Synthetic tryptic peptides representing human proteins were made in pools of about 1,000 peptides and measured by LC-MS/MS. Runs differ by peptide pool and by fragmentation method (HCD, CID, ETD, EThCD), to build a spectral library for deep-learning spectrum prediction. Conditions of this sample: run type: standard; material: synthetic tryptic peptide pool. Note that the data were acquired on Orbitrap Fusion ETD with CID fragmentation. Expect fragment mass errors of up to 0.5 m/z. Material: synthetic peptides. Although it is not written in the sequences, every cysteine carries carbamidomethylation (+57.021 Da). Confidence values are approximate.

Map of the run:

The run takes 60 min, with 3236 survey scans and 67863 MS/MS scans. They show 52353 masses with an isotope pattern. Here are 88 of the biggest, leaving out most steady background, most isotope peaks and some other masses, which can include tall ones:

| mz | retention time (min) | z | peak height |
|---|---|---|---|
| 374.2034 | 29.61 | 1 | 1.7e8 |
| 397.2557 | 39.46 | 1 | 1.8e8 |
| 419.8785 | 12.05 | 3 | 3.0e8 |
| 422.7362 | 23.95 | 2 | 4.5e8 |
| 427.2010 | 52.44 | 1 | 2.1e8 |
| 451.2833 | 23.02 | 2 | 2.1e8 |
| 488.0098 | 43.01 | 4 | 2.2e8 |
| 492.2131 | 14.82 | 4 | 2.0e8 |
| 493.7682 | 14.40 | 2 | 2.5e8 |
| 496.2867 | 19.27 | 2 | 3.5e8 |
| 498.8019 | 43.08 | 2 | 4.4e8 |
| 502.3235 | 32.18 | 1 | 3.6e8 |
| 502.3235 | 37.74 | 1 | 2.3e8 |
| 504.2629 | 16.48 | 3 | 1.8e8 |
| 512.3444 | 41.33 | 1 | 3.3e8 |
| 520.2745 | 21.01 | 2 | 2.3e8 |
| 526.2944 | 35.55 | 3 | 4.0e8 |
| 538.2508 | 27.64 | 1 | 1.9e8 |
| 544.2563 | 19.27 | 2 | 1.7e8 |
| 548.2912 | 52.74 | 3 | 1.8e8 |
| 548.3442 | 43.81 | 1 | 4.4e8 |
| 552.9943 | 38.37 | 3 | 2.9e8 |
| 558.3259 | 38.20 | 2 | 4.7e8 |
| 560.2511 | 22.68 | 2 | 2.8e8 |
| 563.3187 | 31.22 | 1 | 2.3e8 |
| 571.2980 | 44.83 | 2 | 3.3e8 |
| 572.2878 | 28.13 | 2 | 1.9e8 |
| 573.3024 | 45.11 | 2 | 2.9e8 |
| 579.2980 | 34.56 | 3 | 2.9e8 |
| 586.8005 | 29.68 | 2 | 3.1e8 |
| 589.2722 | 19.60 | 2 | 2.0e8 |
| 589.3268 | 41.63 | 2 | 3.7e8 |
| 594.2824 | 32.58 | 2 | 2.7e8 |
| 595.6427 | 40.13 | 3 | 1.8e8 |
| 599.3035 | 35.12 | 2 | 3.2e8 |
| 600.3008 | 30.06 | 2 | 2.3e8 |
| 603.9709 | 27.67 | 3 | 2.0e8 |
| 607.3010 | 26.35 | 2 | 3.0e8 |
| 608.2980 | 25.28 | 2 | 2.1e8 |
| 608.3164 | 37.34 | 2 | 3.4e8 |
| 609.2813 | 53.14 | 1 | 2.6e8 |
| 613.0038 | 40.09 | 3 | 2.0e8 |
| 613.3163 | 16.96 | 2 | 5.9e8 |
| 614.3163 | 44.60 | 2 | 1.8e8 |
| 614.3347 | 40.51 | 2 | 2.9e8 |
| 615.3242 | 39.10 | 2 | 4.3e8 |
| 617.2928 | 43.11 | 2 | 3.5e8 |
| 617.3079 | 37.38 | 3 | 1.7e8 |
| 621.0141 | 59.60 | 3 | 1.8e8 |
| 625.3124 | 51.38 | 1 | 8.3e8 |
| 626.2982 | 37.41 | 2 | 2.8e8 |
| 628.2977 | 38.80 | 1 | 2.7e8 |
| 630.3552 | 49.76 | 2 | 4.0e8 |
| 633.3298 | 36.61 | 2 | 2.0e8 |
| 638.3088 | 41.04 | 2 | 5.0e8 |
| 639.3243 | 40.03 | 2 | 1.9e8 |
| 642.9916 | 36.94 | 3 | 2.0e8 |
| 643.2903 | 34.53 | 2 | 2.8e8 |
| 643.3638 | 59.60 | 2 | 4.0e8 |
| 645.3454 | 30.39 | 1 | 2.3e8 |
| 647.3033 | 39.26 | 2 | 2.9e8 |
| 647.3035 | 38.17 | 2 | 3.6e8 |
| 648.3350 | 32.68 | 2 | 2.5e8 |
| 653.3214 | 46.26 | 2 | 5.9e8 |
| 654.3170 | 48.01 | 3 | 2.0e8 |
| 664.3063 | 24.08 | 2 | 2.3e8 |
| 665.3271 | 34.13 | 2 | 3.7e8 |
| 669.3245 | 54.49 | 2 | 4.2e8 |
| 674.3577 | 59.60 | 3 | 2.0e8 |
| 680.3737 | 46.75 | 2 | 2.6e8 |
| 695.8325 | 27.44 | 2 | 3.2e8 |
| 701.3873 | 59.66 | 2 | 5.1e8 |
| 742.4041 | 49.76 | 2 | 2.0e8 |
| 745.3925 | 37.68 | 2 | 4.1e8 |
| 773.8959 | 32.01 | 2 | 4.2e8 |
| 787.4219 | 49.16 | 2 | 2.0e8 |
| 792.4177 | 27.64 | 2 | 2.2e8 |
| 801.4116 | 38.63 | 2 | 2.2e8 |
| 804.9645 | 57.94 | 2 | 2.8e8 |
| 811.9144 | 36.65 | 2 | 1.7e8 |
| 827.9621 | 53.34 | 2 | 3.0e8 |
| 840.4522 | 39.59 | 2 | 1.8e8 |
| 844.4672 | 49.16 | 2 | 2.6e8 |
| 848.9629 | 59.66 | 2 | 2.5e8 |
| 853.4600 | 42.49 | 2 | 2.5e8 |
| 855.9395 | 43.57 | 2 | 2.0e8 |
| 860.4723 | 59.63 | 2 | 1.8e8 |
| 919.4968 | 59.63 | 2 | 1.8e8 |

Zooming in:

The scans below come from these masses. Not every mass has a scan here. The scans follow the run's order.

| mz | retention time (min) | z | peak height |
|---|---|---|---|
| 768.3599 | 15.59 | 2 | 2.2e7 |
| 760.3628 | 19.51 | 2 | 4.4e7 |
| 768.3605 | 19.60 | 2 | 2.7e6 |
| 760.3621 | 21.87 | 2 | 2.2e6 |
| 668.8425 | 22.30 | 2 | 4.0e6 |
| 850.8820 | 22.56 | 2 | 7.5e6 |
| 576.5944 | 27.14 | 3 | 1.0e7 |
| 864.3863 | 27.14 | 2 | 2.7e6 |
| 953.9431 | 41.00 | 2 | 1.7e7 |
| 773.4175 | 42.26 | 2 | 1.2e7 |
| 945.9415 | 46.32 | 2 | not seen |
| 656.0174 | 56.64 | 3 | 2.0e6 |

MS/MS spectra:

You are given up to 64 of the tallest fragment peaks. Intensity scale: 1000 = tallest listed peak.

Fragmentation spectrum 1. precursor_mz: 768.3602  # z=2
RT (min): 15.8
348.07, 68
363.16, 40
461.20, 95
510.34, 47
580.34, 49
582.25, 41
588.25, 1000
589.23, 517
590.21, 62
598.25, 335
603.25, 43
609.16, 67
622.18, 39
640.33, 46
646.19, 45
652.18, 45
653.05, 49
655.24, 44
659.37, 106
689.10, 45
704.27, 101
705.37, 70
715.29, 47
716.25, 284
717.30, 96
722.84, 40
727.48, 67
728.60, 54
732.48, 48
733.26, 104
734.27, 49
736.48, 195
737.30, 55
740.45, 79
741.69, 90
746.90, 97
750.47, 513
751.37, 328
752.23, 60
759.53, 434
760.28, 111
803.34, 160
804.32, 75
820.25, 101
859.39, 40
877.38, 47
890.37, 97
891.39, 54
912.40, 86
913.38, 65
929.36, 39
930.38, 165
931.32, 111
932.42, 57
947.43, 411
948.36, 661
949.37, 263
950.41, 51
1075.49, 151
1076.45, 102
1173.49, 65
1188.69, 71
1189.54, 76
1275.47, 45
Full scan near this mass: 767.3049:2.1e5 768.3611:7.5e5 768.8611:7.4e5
Proposed sequence: M(ox)AELQGSSGAPQTSR
Confidence: secure
Other candidates: none
Interpreted peaks:
348.07, 68 "b3"
363.16, 40 "y3"
461.20, 95 "b4"
510.34, 47 "unknown"
580.34, 49 "unknown"
582.25, 41 "unknown"
588.25, 1000 "y5"
589.23, 517 "unknown"
590.21, 62 "unknown"
598.25, 335 "unknown"
603.25, 43 "unknown"
609.16, 67 "unknown"
622.18, 39 "unknown"
640.33, 46 "unknown"
646.19, 45 "b6"
652.18, 45 "unknown"
653.05, 49 "unknown"
655.24, 44 "unknown"
659.37, 106 "y6"
689.10, 45 "unknown"
704.27, 101 "unknown"
705.37, 70 "unknown"
715.29, 47 "b7-H2O"
716.25, 284 "y7 or b7-NH3"
717.30, 96 "unknown"
722.84, 40 "unknown"
727.48, 67 "unknown"
728.60, 54 "unknown"
732.48, 48 "unknown"
733.26, 104 "b7"
734.27, 49 "b7 13C"
736.48, 195 "unknown"
737.30, 55 "unknown"
740.45, 79 "unknown"
741.69, 90 "unknown"
746.90, 97 "unknown"
750.47, 513 "unknown"
751.37, 328 "unknown"
752.23, 60 "unknown"
759.53, 434 "precursor-H2O 2+"
760.28, 111 "unknown"
803.34, 160 "y8"
804.32, 75 "y8 13C"
820.25, 101 "b8"
859.39, 40 "b9-H2O"
877.38, 47 "b9"
890.37, 97 "y9"
891.39, 54 "y9 13C"
912.40, 86 "unknown"
913.38, 65 "unknown"
929.36, 39 "y10-H2O"
930.38, 165 "b10-H2O or y10-NH3"
931.32, 111 "unknown"
932.42, 57 "unknown"
947.43, 411 "y10"
948.36, 661 "b10"
949.37, 263 "b10 13C"
950.41, 51 "unknown"
1075.49, 151 "y11"
1076.45, 102 "y11 13C"
1173.49, 65 "b12"
1188.69, 71 "y12"
1189.54, 76 "unknown"
1275.47, 45 "unknown"

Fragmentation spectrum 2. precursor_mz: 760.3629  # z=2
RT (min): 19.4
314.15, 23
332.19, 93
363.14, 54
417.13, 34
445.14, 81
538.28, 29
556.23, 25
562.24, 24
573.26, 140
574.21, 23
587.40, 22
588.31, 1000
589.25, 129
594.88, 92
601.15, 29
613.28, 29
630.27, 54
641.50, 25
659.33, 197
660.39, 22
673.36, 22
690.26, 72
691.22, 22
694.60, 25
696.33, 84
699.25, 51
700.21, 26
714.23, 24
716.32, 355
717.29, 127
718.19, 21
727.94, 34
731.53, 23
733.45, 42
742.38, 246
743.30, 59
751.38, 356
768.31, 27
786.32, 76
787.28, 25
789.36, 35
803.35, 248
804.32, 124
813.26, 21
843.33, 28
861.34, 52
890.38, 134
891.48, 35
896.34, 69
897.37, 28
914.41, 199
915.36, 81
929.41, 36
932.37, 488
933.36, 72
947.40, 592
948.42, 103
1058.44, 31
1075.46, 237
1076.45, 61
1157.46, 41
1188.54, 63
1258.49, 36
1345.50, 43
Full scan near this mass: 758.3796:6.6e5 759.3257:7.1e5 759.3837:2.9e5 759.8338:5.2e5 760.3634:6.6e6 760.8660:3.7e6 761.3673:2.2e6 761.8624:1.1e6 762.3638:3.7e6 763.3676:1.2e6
Relative to scan 1, the neutral mass is about 15.99 Da lighter. The peaks in common include that scan's y3, y5, y6, y8, y9, y10, y11 and y12. Shifted by that mass: scan 1's b3 to 332.19, b4 to 445.14, b6 to 630.27, b7 to 717.29, b9 to 861.34.
Proposed sequence: MAELQGSSGAPQTSR
Confidence: secure
Other candidates: none
Interpreted peaks:
314.15, 23 "b3-H2O"
332.19, 93 "b3"
363.14, 54 "y3"
417.13, 34 "a4"
445.14, 81 "b4"
538.28, 29 "y11 2+"
556.23, 25 "b5-NH3"
562.24, 24 "unknown"
573.26, 140 "b5"
574.21, 23 "b5 13C"
587.40, 22 "unknown"
588.31, 1000 "y5"
589.25, 129 "y5 13C"
594.88, 92 "y12 2+"
601.15, 29 "unknown"
613.28, 29 "b6-NH3"
630.27, 54 "b6"
641.50, 25 "unknown"
659.33, 197 "y6"
660.39, 22 "y6 13C"
673.36, 22 "unknown"
690.26, 72 "unknown"
691.22, 22 "unknown"
694.60, 25 "unknown"
696.33, 84 "unknown"
699.25, 51 "unknown"
700.21, 26 "unknown"
714.23, 24 "unknown"
716.32, 355 "y7"
717.29, 127 "b7"
718.19, 21 "b7 13C"
727.94, 34 "unknown"
731.53, 23 "unknown"
733.45, 42 "unknown"
742.38, 246 "unknown"
743.30, 59 "unknown"
751.38, 356 "precursor-H2O 2+"
768.31, 27 "unknown"
786.32, 76 "unknown"
787.28, 25 "unknown"
789.36, 35 "unknown"
803.35, 248 "y8"
804.32, 124 "unknown"
813.26, 21 "unknown"
843.33, 28 "b9-H2O"
861.34, 52 "b9"
890.38, 134 "y9"
891.48, 35 "y9 13C"
896.34, 69 "unknown"
897.37, 28 "unknown"
914.41, 199 "b10-H2O"
915.36, 81 "unknown"
929.41, 36 "y10-H2O"
932.37, 488 "b10"
933.36, 72 "b10 13C"
947.40, 592 "y10"
948.42, 103 "y10 13C"
1058.44, 31 "y11-NH3"
1075.46, 237 "y11"
1076.45, 61 "y11 13C"
1157.46, 41 "b12"
1188.54, 63 "y12"
1258.49, 36 "b13"
1345.50, 43 "b14"

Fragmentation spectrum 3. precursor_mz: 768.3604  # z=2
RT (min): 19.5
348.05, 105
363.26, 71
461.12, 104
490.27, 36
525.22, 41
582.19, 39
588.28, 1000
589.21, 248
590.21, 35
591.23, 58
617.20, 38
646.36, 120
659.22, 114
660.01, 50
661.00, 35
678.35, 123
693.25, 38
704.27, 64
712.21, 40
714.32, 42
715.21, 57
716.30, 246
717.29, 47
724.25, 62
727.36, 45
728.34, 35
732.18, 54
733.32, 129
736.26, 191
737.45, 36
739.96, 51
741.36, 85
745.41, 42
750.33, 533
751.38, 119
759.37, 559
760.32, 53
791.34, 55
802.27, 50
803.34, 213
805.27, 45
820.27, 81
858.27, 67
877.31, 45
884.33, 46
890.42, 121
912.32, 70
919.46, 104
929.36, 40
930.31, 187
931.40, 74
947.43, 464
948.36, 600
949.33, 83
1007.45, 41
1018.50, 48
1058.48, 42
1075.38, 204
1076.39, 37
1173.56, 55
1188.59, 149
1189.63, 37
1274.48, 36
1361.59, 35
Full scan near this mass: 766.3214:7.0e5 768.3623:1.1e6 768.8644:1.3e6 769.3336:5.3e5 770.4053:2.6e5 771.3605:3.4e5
Same precursor as scan 1, but 4 min later. Recurring here: that scan's y3, y5, y6, y8, y9, y10, y11 and y12.
Proposed sequence: M(ox)AELQGSSGAPQTSR
Confidence: secure
Other candidates: none
Interpreted peaks:
348.05, 105 "b3"
363.26, 71 "y3"
461.12, 104 "b4"
490.27, 36 "unknown"
525.22, 41 "unknown"
582.19, 39 "unknown"
588.28, 1000 "y5"
589.21, 248 "b5"
590.21, 35 "b5 13C"
591.23, 58 "unknown"
617.20, 38 "unknown"
646.36, 120 "b6"
659.22, 114 "y6"
660.01, 50 "unknown"
661.00, 35 "unknown"
678.35, 123 "unknown"
693.25, 38 "unknown"
704.27, 64 "unknown"
712.21, 40 "unknown"
714.32, 42 "unknown"
715.21, 57 "b7-H2O"
716.30, 246 "y7"
717.29, 47 "y7 13C"
724.25, 62 "unknown"
727.36, 45 "unknown"
728.34, 35 "unknown"
732.18, 54 "unknown"
733.32, 129 "b7"
736.26, 191 "unknown"
737.45, 36 "unknown"
739.96, 51 "unknown"
741.36, 85 "unknown"
745.41, 42 "unknown"
750.33, 533 "unknown"
751.38, 119 "unknown"
759.37, 559 "precursor-H2O 2+"
760.32, 53 "unknown"
791.34, 55 "unknown"
802.27, 50 "b8-H2O"
803.34, 213 "y8"
805.27, 45 "unknown"
820.27, 81 "b8"
858.27, 67 "unknown"
877.31, 45 "b9"
884.33, 46 "unknown"
890.42, 121 "y9"
912.32, 70 "unknown"
919.46, 104 "unknown"
929.36, 40 "y10-H2O"
930.31, 187 "b10-H2O"
931.40, 74 "unknown"
947.43, 464 "y10"
948.36, 600 "b10"
949.33, 83 "b10 13C"
1007.45, 41 "unknown"
1018.50, 48 "unknown"
1058.48, 42 "y11-NH3"
1075.38, 204 "y11"
1076.39, 37 "y11 13C"
1173.56, 55 "b12"
1188.59, 149 "y12"
1189.63, 37 "y12 13C"
1274.48, 36 "b13"
1361.59, 35 "b14"

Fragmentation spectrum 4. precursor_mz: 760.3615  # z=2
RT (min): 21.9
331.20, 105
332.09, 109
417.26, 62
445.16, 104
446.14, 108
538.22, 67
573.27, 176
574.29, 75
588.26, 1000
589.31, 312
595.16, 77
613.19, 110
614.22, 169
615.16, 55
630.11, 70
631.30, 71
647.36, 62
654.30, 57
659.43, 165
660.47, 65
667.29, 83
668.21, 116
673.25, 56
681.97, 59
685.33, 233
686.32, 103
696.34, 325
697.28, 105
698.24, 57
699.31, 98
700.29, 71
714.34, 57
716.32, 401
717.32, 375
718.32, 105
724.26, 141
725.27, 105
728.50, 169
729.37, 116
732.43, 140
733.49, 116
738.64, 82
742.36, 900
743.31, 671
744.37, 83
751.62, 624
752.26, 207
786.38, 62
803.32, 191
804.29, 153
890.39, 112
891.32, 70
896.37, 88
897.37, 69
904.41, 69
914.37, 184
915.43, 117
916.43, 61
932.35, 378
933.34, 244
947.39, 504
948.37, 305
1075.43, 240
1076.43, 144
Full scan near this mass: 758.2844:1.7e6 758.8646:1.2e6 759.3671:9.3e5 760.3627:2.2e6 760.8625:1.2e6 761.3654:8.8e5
The same precursor as scan 2, but 2 min later. The peaks in common include scan 2's b10, y5, y7, y8, y9, y10, y11 and y11 2+.
Proposed sequence: MAELQGSSGAPQTSR
Confidence: secure
Other candidates: none
Interpreted peaks:
331.20, 105 "unknown"
332.09, 109 "b3"
417.26, 62 "a4"
445.16, 104 "b4"
446.14, 108 "unknown"
538.22, 67 "y11 2+"
573.27, 176 "b5"
574.29, 75 "b5 13C"
588.26, 1000 "y5"
589.31, 312 "y5 13C"
595.16, 77 "unknown"
613.19, 110 "b6-NH3"
614.22, 169 "unknown"
615.16, 55 "unknown"
630.11, 70 "b6"
631.30, 71 "unknown"
647.36, 62 "unknown"
654.30, 57 "unknown"
659.43, 165 "y6 or y13 2+"
660.47, 65 "unknown"
667.29, 83 "unknown"
668.21, 116 "unknown"
673.25, 56 "unknown"
681.97, 59 "unknown"
685.33, 233 "unknown"
686.32, 103 "unknown"
696.34, 325 "unknown"
697.28, 105 "unknown"
698.24, 57 "unknown"
699.31, 98 "b7-H2O or y7-NH3"
700.29, 71 "unknown"
714.34, 57 "unknown"
716.32, 401 "y7"
717.32, 375 "unknown"
718.32, 105 "unknown"
724.26, 141 "unknown"
725.27, 105 "unknown"
728.50, 169 "unknown"
729.37, 116 "unknown"
732.43, 140 "unknown"
733.49, 116 "unknown"
738.64, 82 "unknown"
742.36, 900 "unknown"
743.31, 671 "unknown"
744.37, 83 "unknown"
751.62, 624 "precursor-H2O 2+"
752.26, 207 "unknown"
786.38, 62 "unknown"
803.32, 191 "y8"
804.29, 153 "unknown"
890.39, 112 "y9"
891.32, 70 "y9 13C"
896.37, 88 "unknown"
897.37, 69 "unknown"
904.41, 69 "a10"
914.37, 184 "b10-H2O"
915.43, 117 "b10-H2O 13C"
916.43, 61 "unknown"
932.35, 378 "b10"
933.34, 244 "b10 13C"
947.39, 504 "y10"
948.37, 305 "y10 13C"
1075.43, 240 "y11"
1076.43, 144 "y11 13C"

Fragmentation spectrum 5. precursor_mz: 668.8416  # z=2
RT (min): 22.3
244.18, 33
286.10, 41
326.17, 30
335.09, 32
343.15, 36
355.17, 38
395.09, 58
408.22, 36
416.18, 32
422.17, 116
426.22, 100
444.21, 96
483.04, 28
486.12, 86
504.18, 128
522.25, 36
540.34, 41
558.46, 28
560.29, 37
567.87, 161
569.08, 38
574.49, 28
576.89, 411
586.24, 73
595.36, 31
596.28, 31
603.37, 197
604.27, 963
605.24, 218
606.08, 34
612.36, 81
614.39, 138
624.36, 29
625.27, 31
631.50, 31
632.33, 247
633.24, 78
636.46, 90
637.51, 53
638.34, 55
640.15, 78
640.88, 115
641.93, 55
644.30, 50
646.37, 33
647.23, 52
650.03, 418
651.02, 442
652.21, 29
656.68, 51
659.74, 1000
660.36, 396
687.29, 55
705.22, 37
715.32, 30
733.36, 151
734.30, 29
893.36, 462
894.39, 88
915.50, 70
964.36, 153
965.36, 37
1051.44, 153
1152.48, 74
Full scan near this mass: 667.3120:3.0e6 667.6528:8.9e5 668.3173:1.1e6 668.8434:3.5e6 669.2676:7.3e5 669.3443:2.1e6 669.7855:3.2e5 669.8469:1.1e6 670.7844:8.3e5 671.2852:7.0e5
Proposed sequence: LATSACTPISTSK
Confidence: secure
Other candidates: none
Interpreted peaks:
244.18, 33 "unknown"
286.10, 41 "b3"
326.17, 30 "unknown"
335.09, 32 "y3"
343.15, 36 "unknown"
355.17, 38 "b4-H2O"
395.09, 58 "unknown"
408.22, 36 "unknown"
416.18, 32 "a5"
422.17, 116 "y4"
426.22, 100 "b5-H2O"
444.21, 96 "b5"
483.04, 28 "unknown"
486.12, 86 "unknown"
504.18, 128 "unknown"
522.25, 36 "unknown"
540.34, 41 "unknown"
558.46, 28 "unknown"
560.29, 37 "unknown"
567.87, 161 "y11-H2O 2+"
569.08, 38 "unknown"
574.49, 28 "unknown"
576.89, 411 "y11 2+"
586.24, 73 "b6-H2O"
595.36, 31 "unknown"
596.28, 31 "unknown"
603.37, 197 "y12-H2O 2+"
604.27, 963 "b6"
605.24, 218 "b6 13C"
606.08, 34 "unknown"
612.36, 81 "y12 2+"
614.39, 138 "y6-H2O"
624.36, 29 "unknown"
625.27, 31 "unknown"
631.50, 31 "unknown"
632.33, 247 "y6"
633.24, 78 "y6 13C"
636.46, 90 "unknown"
637.51, 53 "unknown"
638.34, 55 "unknown"
640.15, 78 "unknown"
640.88, 115 "unknown"
641.93, 55 "unknown"
644.30, 50 "unknown"
646.37, 33 "unknown"
647.23, 52 "unknown"
650.03, 418 "unknown"
651.02, 442 "unknown"
652.21, 29 "unknown"
656.68, 51 "unknown"
659.74, 1000 "precursor-H2O 2+"
660.36, 396 "unknown"
687.29, 55 "b7-H2O"
705.22, 37 "b7"
715.32, 30 "y7-H2O"
733.36, 151 "y7"
734.30, 29 "y7 13C"
893.36, 462 "y8"
894.39, 88 "y8 13C"
915.50, 70 "b9"
964.36, 153 "y9"
965.36, 37 "y9 13C"
1051.44, 153 "y10"
1152.48, 74 "y11"

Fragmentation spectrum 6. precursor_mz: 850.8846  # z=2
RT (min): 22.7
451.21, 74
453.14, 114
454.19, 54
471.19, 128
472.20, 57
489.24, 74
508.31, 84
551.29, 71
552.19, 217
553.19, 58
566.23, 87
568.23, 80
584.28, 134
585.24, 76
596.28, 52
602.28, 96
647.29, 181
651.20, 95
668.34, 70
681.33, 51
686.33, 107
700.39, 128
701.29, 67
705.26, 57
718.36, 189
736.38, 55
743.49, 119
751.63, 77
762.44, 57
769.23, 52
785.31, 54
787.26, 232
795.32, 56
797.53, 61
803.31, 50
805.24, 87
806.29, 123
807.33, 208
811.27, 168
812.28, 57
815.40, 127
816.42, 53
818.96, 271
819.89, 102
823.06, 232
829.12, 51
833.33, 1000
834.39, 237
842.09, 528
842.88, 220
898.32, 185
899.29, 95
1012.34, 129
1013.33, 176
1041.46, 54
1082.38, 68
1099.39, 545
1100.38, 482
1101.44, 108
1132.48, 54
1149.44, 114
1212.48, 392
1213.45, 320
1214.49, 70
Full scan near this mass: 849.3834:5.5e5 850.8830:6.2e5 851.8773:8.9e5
Proposed sequence: SQSSVISNSCVTM(ox)ER
Confidence: secure
Other candidates: none
Interpreted peaks:
451.21, 74 "y3"
453.14, 114 "unknown"
454.19, 54 "unknown"
471.19, 128 "b5-H2O"
472.20, 57 "unknown"
489.24, 74 "b5"
508.31, 84 "unknown"
551.29, 71 "unknown"
552.19, 217 "y4"
553.19, 58 "y4 13C"
566.23, 87 "unknown"
568.23, 80 "unknown"
584.28, 134 "b6-H2O"
585.24, 76 "unknown"
596.28, 52 "unknown"
602.28, 96 "b6"
647.29, 181 "unknown"
651.20, 95 "y5"
668.34, 70 "unknown"
681.33, 51 "unknown"
686.33, 107 "unknown"
700.39, 128 "unknown"
701.29, 67 "unknown"
705.26, 57 "unknown"
718.36, 189 "unknown"
736.38, 55 "unknown"
743.49, 119 "y13 2+"
751.63, 77 "unknown"
762.44, 57 "unknown"
769.23, 52 "unknown"
785.31, 54 "b8-H2O"
787.26, 232 "unknown"
795.32, 56 "unknown"
797.53, 61 "unknown"
803.31, 50 "b8"
805.24, 87 "unknown"
806.29, 123 "unknown"
807.33, 208 "y14 2+"
811.27, 168 "y6"
812.28, 57 "y6 13C"
815.40, 127 "unknown"
816.42, 53 "unknown"
818.96, 271 "unknown"
819.89, 102 "unknown"
823.06, 232 "unknown"
829.12, 51 "unknown"
833.33, 1000 "unknown"
834.39, 237 "unknown"
842.09, 528 "precursor-H2O 2+"
842.88, 220 "unknown"
898.32, 185 "y7"
899.29, 95 "y7 13C"
1012.34, 129 "y8"
1013.33, 176 "unknown"
1041.46, 54 "unknown"
1082.38, 68 "y9-NH3"
1099.39, 545 "y9"
1100.38, 482 "y9 13C"
1101.44, 108 "unknown"
1132.48, 54 "b11-NH3"
1149.44, 114 "b11"
1212.48, 392 "y10"
1213.45, 320 "y10 13C"
1214.49, 70 "unknown"

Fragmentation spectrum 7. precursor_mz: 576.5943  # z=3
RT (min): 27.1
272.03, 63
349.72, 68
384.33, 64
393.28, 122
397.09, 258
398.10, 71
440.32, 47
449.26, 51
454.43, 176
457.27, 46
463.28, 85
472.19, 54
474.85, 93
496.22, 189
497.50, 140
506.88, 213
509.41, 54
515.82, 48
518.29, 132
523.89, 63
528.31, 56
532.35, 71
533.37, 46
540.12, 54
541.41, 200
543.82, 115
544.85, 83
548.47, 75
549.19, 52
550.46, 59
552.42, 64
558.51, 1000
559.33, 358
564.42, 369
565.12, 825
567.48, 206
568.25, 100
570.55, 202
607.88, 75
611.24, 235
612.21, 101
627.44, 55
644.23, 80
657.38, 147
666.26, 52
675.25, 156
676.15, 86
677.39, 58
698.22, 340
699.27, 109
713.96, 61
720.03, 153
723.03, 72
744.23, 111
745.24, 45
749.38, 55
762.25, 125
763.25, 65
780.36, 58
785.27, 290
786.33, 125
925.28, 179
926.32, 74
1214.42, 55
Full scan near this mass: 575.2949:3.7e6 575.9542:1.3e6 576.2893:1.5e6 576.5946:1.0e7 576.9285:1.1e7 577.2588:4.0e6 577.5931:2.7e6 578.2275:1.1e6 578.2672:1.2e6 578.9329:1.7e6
Proposed sequence: ECGKAFSYSSDVIQH
Confidence: secure
Other candidates: none
Interpreted peaks:
272.03, 63 "b2-H2O"
349.72, 68 "y6 2+"
384.33, 64 "unknown"
393.28, 122 "y7 2+"
397.09, 258 "y3"
398.10, 71 "y3 13C"
440.32, 47 "unknown"
449.26, 51 "unknown"
454.43, 176 "unknown"
457.27, 46 "unknown"
463.28, 85 "b8-H2O 2+"
472.19, 54 "b8 2+"
474.85, 93 "y8 2+"
496.22, 189 "y4"
497.50, 140 "unknown"
506.88, 213 "unknown"
509.41, 54 "unknown"
515.82, 48 "b9 2+"
518.29, 132 "y9 2+"
523.89, 63 "unknown"
528.31, 56 "unknown"
532.35, 71 "unknown"
533.37, 46 "unknown"
540.12, 54 "unknown"
541.41, 200 "unknown"
543.82, 115 "unknown"
544.85, 83 "unknown"
548.47, 75 "unknown"
549.19, 52 "unknown"
550.46, 59 "unknown"
552.42, 64 "unknown"
558.51, 1000 "unknown"
559.33, 358 "unknown"
564.42, 369 "unknown"
565.12, 825 "unknown"
567.48, 206 "unknown"
568.25, 100 "unknown"
570.55, 202 "precursor-H2O 3+"
607.88, 75 "unknown"
611.24, 235 "y5"
612.21, 101 "y5 13C"
627.44, 55 "y11 2+"
644.23, 80 "unknown"
657.38, 147 "b12-H2O 2+"
666.26, 52 "b12 2+"
675.25, 156 "b6-H2O"
676.15, 86 "unknown"
677.39, 58 "unknown"
698.22, 340 "y6"
699.27, 109 "y6 13C"
713.96, 61 "unknown"
720.03, 153 "y13 2+"
723.03, 72 "unknown"
744.23, 111 "unknown"
745.24, 45 "unknown"
749.38, 55 "unknown"
762.25, 125 "b7-H2O"
763.25, 65 "unknown"
780.36, 58 "b7"
785.27, 290 "y7"
786.33, 125 "y7 13C"
925.28, 179 "b8-H2O"
926.32, 74 "unknown"
1214.42, 55 "b11-H2O"

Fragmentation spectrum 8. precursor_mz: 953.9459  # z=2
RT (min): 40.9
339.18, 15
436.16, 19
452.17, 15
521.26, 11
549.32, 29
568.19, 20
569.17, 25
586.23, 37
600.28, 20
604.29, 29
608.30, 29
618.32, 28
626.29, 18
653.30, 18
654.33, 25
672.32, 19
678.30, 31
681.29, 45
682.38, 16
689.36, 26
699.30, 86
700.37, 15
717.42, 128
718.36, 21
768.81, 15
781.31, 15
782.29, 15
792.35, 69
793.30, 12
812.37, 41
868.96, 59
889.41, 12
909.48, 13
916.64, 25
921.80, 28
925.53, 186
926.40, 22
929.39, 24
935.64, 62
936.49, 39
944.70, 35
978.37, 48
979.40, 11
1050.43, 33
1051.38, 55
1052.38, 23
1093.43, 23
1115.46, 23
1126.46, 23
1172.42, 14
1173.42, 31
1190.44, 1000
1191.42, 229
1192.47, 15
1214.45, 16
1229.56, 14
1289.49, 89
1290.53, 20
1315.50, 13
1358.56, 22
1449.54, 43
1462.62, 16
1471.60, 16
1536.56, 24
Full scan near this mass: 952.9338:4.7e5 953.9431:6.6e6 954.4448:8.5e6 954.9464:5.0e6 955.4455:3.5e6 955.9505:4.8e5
Proposed sequence: VALSSCVPDWNELM(ox)NR
Confidence: secure
Other candidates: none
Interpreted peaks:
339.18, 15 "unknown"
436.16, 19 "unknown"
452.17, 15 "unknown"
521.26, 11 "unknown"
549.32, 29 "y4"
568.19, 20 "unknown"
569.17, 25 "unknown"
586.23, 37 "unknown"
600.28, 20 "unknown"
604.29, 29 "unknown"
608.30, 29 "unknown"
618.32, 28 "b6"
626.29, 18 "unknown"
653.30, 18 "unknown"
654.33, 25 "unknown"
672.32, 19 "unknown"
678.30, 31 "y5"
681.29, 45 "unknown"
682.38, 16 "unknown"
689.36, 26 "a7"
699.30, 86 "b7-H2O"
700.37, 15 "b7-H2O 13C"
717.42, 128 "b7"
718.36, 21 "b7 13C"
768.81, 15 "unknown"
781.31, 15 "unknown"
782.29, 15 "unknown"
792.35, 69 "y6"
793.30, 12 "y6 13C"
812.37, 41 "y13 2+"
868.96, 59 "y14 2+"
889.41, 12 "unknown"
909.48, 13 "unknown"
916.64, 25 "unknown"
921.80, 28 "unknown"
925.53, 186 "unknown"
926.40, 22 "unknown"
929.39, 24 "b9"
935.64, 62 "unknown"
936.49, 39 "unknown"
944.70, 35 "unknown"
978.37, 48 "y7"
979.40, 11 "y7 13C"
1050.43, 33 "unknown"
1051.38, 55 "unknown"
1052.38, 23 "unknown"
1093.43, 23 "y8"
1115.46, 23 "b10"
1126.46, 23 "unknown"
1172.42, 14 "unknown"
1173.42, 31 "y9-NH3"
1190.44, 1000 "y9"
1191.42, 229 "y9 13C"
1192.47, 15 "unknown"
1214.45, 16 "unknown"
1229.56, 14 "b11"
1289.49, 89 "y10"
1290.53, 20 "y10 13C"
1315.50, 13 "unknown"
1358.56, 22 "b12"
1449.54, 43 "y11"
1462.62, 16 "unknown"
1471.60, 16 "unknown"
1536.56, 24 "y12"

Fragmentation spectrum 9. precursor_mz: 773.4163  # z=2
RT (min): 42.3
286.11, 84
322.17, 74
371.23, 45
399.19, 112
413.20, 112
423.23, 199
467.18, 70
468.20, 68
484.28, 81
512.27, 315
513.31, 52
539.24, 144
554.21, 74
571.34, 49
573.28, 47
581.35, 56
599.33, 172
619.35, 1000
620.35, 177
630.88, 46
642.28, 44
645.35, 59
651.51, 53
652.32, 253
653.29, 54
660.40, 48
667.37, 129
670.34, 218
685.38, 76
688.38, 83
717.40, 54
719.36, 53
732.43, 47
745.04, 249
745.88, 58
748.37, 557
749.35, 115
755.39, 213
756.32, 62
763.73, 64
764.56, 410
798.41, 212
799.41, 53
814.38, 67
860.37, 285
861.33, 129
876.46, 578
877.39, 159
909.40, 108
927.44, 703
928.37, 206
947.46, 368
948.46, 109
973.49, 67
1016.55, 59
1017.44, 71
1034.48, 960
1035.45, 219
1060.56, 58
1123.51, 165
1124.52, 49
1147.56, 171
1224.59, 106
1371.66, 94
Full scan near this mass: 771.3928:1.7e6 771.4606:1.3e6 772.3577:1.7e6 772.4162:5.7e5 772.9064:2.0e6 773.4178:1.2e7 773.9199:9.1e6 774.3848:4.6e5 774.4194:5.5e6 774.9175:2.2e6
Proposed sequence: AVDLLSAQEPVTFR
Confidence: secure
Other candidates: none
Interpreted peaks:
286.11, 84 "b3"
322.17, 74 "y2"
371.23, 45 "a4"
399.19, 112 "b4"
413.20, 112 "unknown"
423.23, 199 "y3"
467.18, 70 "unknown"
468.20, 68 "unknown"
484.28, 81 "a5"
512.27, 315 "b5"
513.31, 52 "b5 13C"
539.24, 144 "unknown"
554.21, 74 "unknown"
571.34, 49 "a6"
573.28, 47 "unknown"
581.35, 56 "b6-H2O"
599.33, 172 "b6"
619.35, 1000 "y5"
620.35, 177 "y5 13C"
630.88, 46 "y11 2+"
642.28, 44 "a7"
645.35, 59 "unknown"
651.51, 53 "unknown"
652.32, 253 "b7-H2O"
653.29, 54 "b7-H2O 13C"
660.40, 48 "unknown"
667.37, 129 "unknown"
670.34, 218 "b7"
685.38, 76 "unknown"
688.38, 83 "y12 2+"
717.40, 54 "unknown"
719.36, 53 "unknown"
732.43, 47 "unknown"
745.04, 249 "unknown"
745.88, 58 "unknown"
748.37, 557 "y6"
749.35, 115 "y6 13C"
755.39, 213 "unknown"
756.32, 62 "unknown"
763.73, 64 "unknown"
764.56, 410 "precursor-H2O 2+"
798.41, 212 "b8"
799.41, 53 "b8 13C"
814.38, 67 "unknown"
860.37, 285 "unknown"
861.33, 129 "unknown"
876.46, 578 "y7"
877.39, 159 "y7 13C"
909.40, 108 "b9-H2O"
927.44, 703 "b9"
928.37, 206 "b9 13C"
947.46, 368 "y8"
948.46, 109 "y8 13C"
973.49, 67 "unknown"
1016.55, 59 "y9-H2O"
1017.44, 71 "y9-NH3"
1034.48, 960 "y9"
1035.45, 219 "y9 13C"
1060.56, 58 "unknown"
1123.51, 165 "b11"
1124.52, 49 "b11 13C"
1147.56, 171 "y10"
1224.59, 106 "b12"
1371.66, 94 "b13"

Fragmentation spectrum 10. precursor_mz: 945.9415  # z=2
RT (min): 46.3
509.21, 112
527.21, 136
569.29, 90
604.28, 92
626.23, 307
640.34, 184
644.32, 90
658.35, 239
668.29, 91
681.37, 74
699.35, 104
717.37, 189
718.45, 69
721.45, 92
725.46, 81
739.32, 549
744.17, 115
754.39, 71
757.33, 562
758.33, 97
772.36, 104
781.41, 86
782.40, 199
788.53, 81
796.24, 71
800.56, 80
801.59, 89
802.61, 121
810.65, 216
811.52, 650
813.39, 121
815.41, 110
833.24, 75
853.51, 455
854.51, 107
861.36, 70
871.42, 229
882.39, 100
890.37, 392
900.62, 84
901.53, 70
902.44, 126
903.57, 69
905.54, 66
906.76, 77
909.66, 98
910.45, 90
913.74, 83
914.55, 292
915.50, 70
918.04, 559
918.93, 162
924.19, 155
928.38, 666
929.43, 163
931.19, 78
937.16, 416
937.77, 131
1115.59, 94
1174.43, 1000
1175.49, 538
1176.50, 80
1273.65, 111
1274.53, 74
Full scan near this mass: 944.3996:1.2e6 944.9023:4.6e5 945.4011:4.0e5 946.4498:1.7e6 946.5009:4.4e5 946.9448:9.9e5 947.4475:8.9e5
Compared with scan 8, this peptide measures about 16.01 Da lighter. Shared peaks include scan 8's b7 and b10. Shifted by that mass: that scan's y9 to 1174.43, y10 to 1273.65.
Proposed sequence: VALSSCVPDWNELMNR
Confidence: probable
Other candidates: none
Interpreted peaks:
509.21, 112 "unknown"
527.21, 136 "unknown"
569.29, 90 "unknown"
604.28, 92 "unknown"
626.23, 307 "unknown"
640.34, 184 "unknown"
644.32, 90 "y5-H2O"
658.35, 239 "unknown"
668.29, 91 "unknown"
681.37, 74 "unknown"
699.35, 104 "b7-H2O"
717.37, 189 "b7"
718.45, 69 "b7 13C"
721.45, 92 "unknown"
725.46, 81 "unknown"
739.32, 549 "unknown"
744.17, 115 "unknown"
754.39, 71 "unknown"
757.33, 562 "unknown"
758.33, 97 "unknown"
772.36, 104 "unknown"
781.41, 86 "unknown"
782.40, 199 "unknown"
788.53, 81 "unknown"
796.24, 71 "unknown"
800.56, 80 "unknown"
801.59, 89 "unknown"
802.61, 121 "unknown"
810.65, 216 "unknown"
811.52, 650 "unknown"
813.39, 121 "unknown"
815.41, 110 "unknown"
833.24, 75 "unknown"
853.51, 455 "unknown"
854.51, 107 "unknown"
861.36, 70 "unknown"
871.42, 229 "unknown"
882.39, 100 "unknown"
890.37, 392 "unknown"
900.62, 84 "unknown"
901.53, 70 "unknown"
902.44, 126 "unknown"
903.57, 69 "unknown"
905.54, 66 "unknown"
906.76, 77 "unknown"
909.66, 98 "unknown"
910.45, 90 "unknown"
913.74, 83 "unknown"
914.55, 292 "unknown"
915.50, 70 "unknown"
918.04, 559 "unknown"
918.93, 162 "unknown"
924.19, 155 "unknown"
928.38, 666 "unknown"
929.43, 163 "unknown"
931.19, 78 "unknown"
937.16, 416 "precursor-H2O 2+"
937.77, 131 "unknown"
1115.59, 94 "b10"
1174.43, 1000 "y9"
1175.49, 538 "y9 13C"
1176.50, 80 "unknown"
1273.65, 111 "y10"
1274.53, 74 "y10 13C"

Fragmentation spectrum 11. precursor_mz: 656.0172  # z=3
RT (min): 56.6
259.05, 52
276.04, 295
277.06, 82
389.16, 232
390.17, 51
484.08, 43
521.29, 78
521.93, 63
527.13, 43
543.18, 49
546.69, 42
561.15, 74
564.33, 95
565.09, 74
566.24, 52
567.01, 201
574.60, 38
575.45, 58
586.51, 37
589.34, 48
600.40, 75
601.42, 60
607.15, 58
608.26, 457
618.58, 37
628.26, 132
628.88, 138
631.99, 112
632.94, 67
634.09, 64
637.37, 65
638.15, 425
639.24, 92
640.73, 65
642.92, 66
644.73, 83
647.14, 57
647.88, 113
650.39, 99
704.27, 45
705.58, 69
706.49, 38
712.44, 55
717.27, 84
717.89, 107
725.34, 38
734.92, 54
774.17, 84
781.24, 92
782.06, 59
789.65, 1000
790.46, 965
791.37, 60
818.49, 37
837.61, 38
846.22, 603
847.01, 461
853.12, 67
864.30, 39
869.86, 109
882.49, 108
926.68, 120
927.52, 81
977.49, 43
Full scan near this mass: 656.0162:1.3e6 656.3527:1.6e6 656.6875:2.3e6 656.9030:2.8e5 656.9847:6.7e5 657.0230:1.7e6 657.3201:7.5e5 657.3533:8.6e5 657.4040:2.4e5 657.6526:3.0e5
Proposed sequence: not identified

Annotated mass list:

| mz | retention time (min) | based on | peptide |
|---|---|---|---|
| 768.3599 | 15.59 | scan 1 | M(ox)AELQGSSGAPQTSR |
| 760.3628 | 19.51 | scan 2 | MAELQGSSGAPQTSR |
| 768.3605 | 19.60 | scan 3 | M(ox)AELQGSSGAPQTSR |
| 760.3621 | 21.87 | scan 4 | MAELQGSSGAPQTSR |
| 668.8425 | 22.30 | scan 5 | LATSACTPISTSK |
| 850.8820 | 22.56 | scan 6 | SQSSVISNSCVTM(ox)ER |
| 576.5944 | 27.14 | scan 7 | ECGKAFSYSSDVIQH |
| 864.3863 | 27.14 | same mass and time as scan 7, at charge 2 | ECGKAFSYSSDVIQH |
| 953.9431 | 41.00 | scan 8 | VALSSCVPDWNELM(ox)NR |
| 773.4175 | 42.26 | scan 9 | AVDLLSAQEPVTFR |
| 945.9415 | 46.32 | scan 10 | VALSSCVPDWNELMNR |
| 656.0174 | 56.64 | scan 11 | not assigned |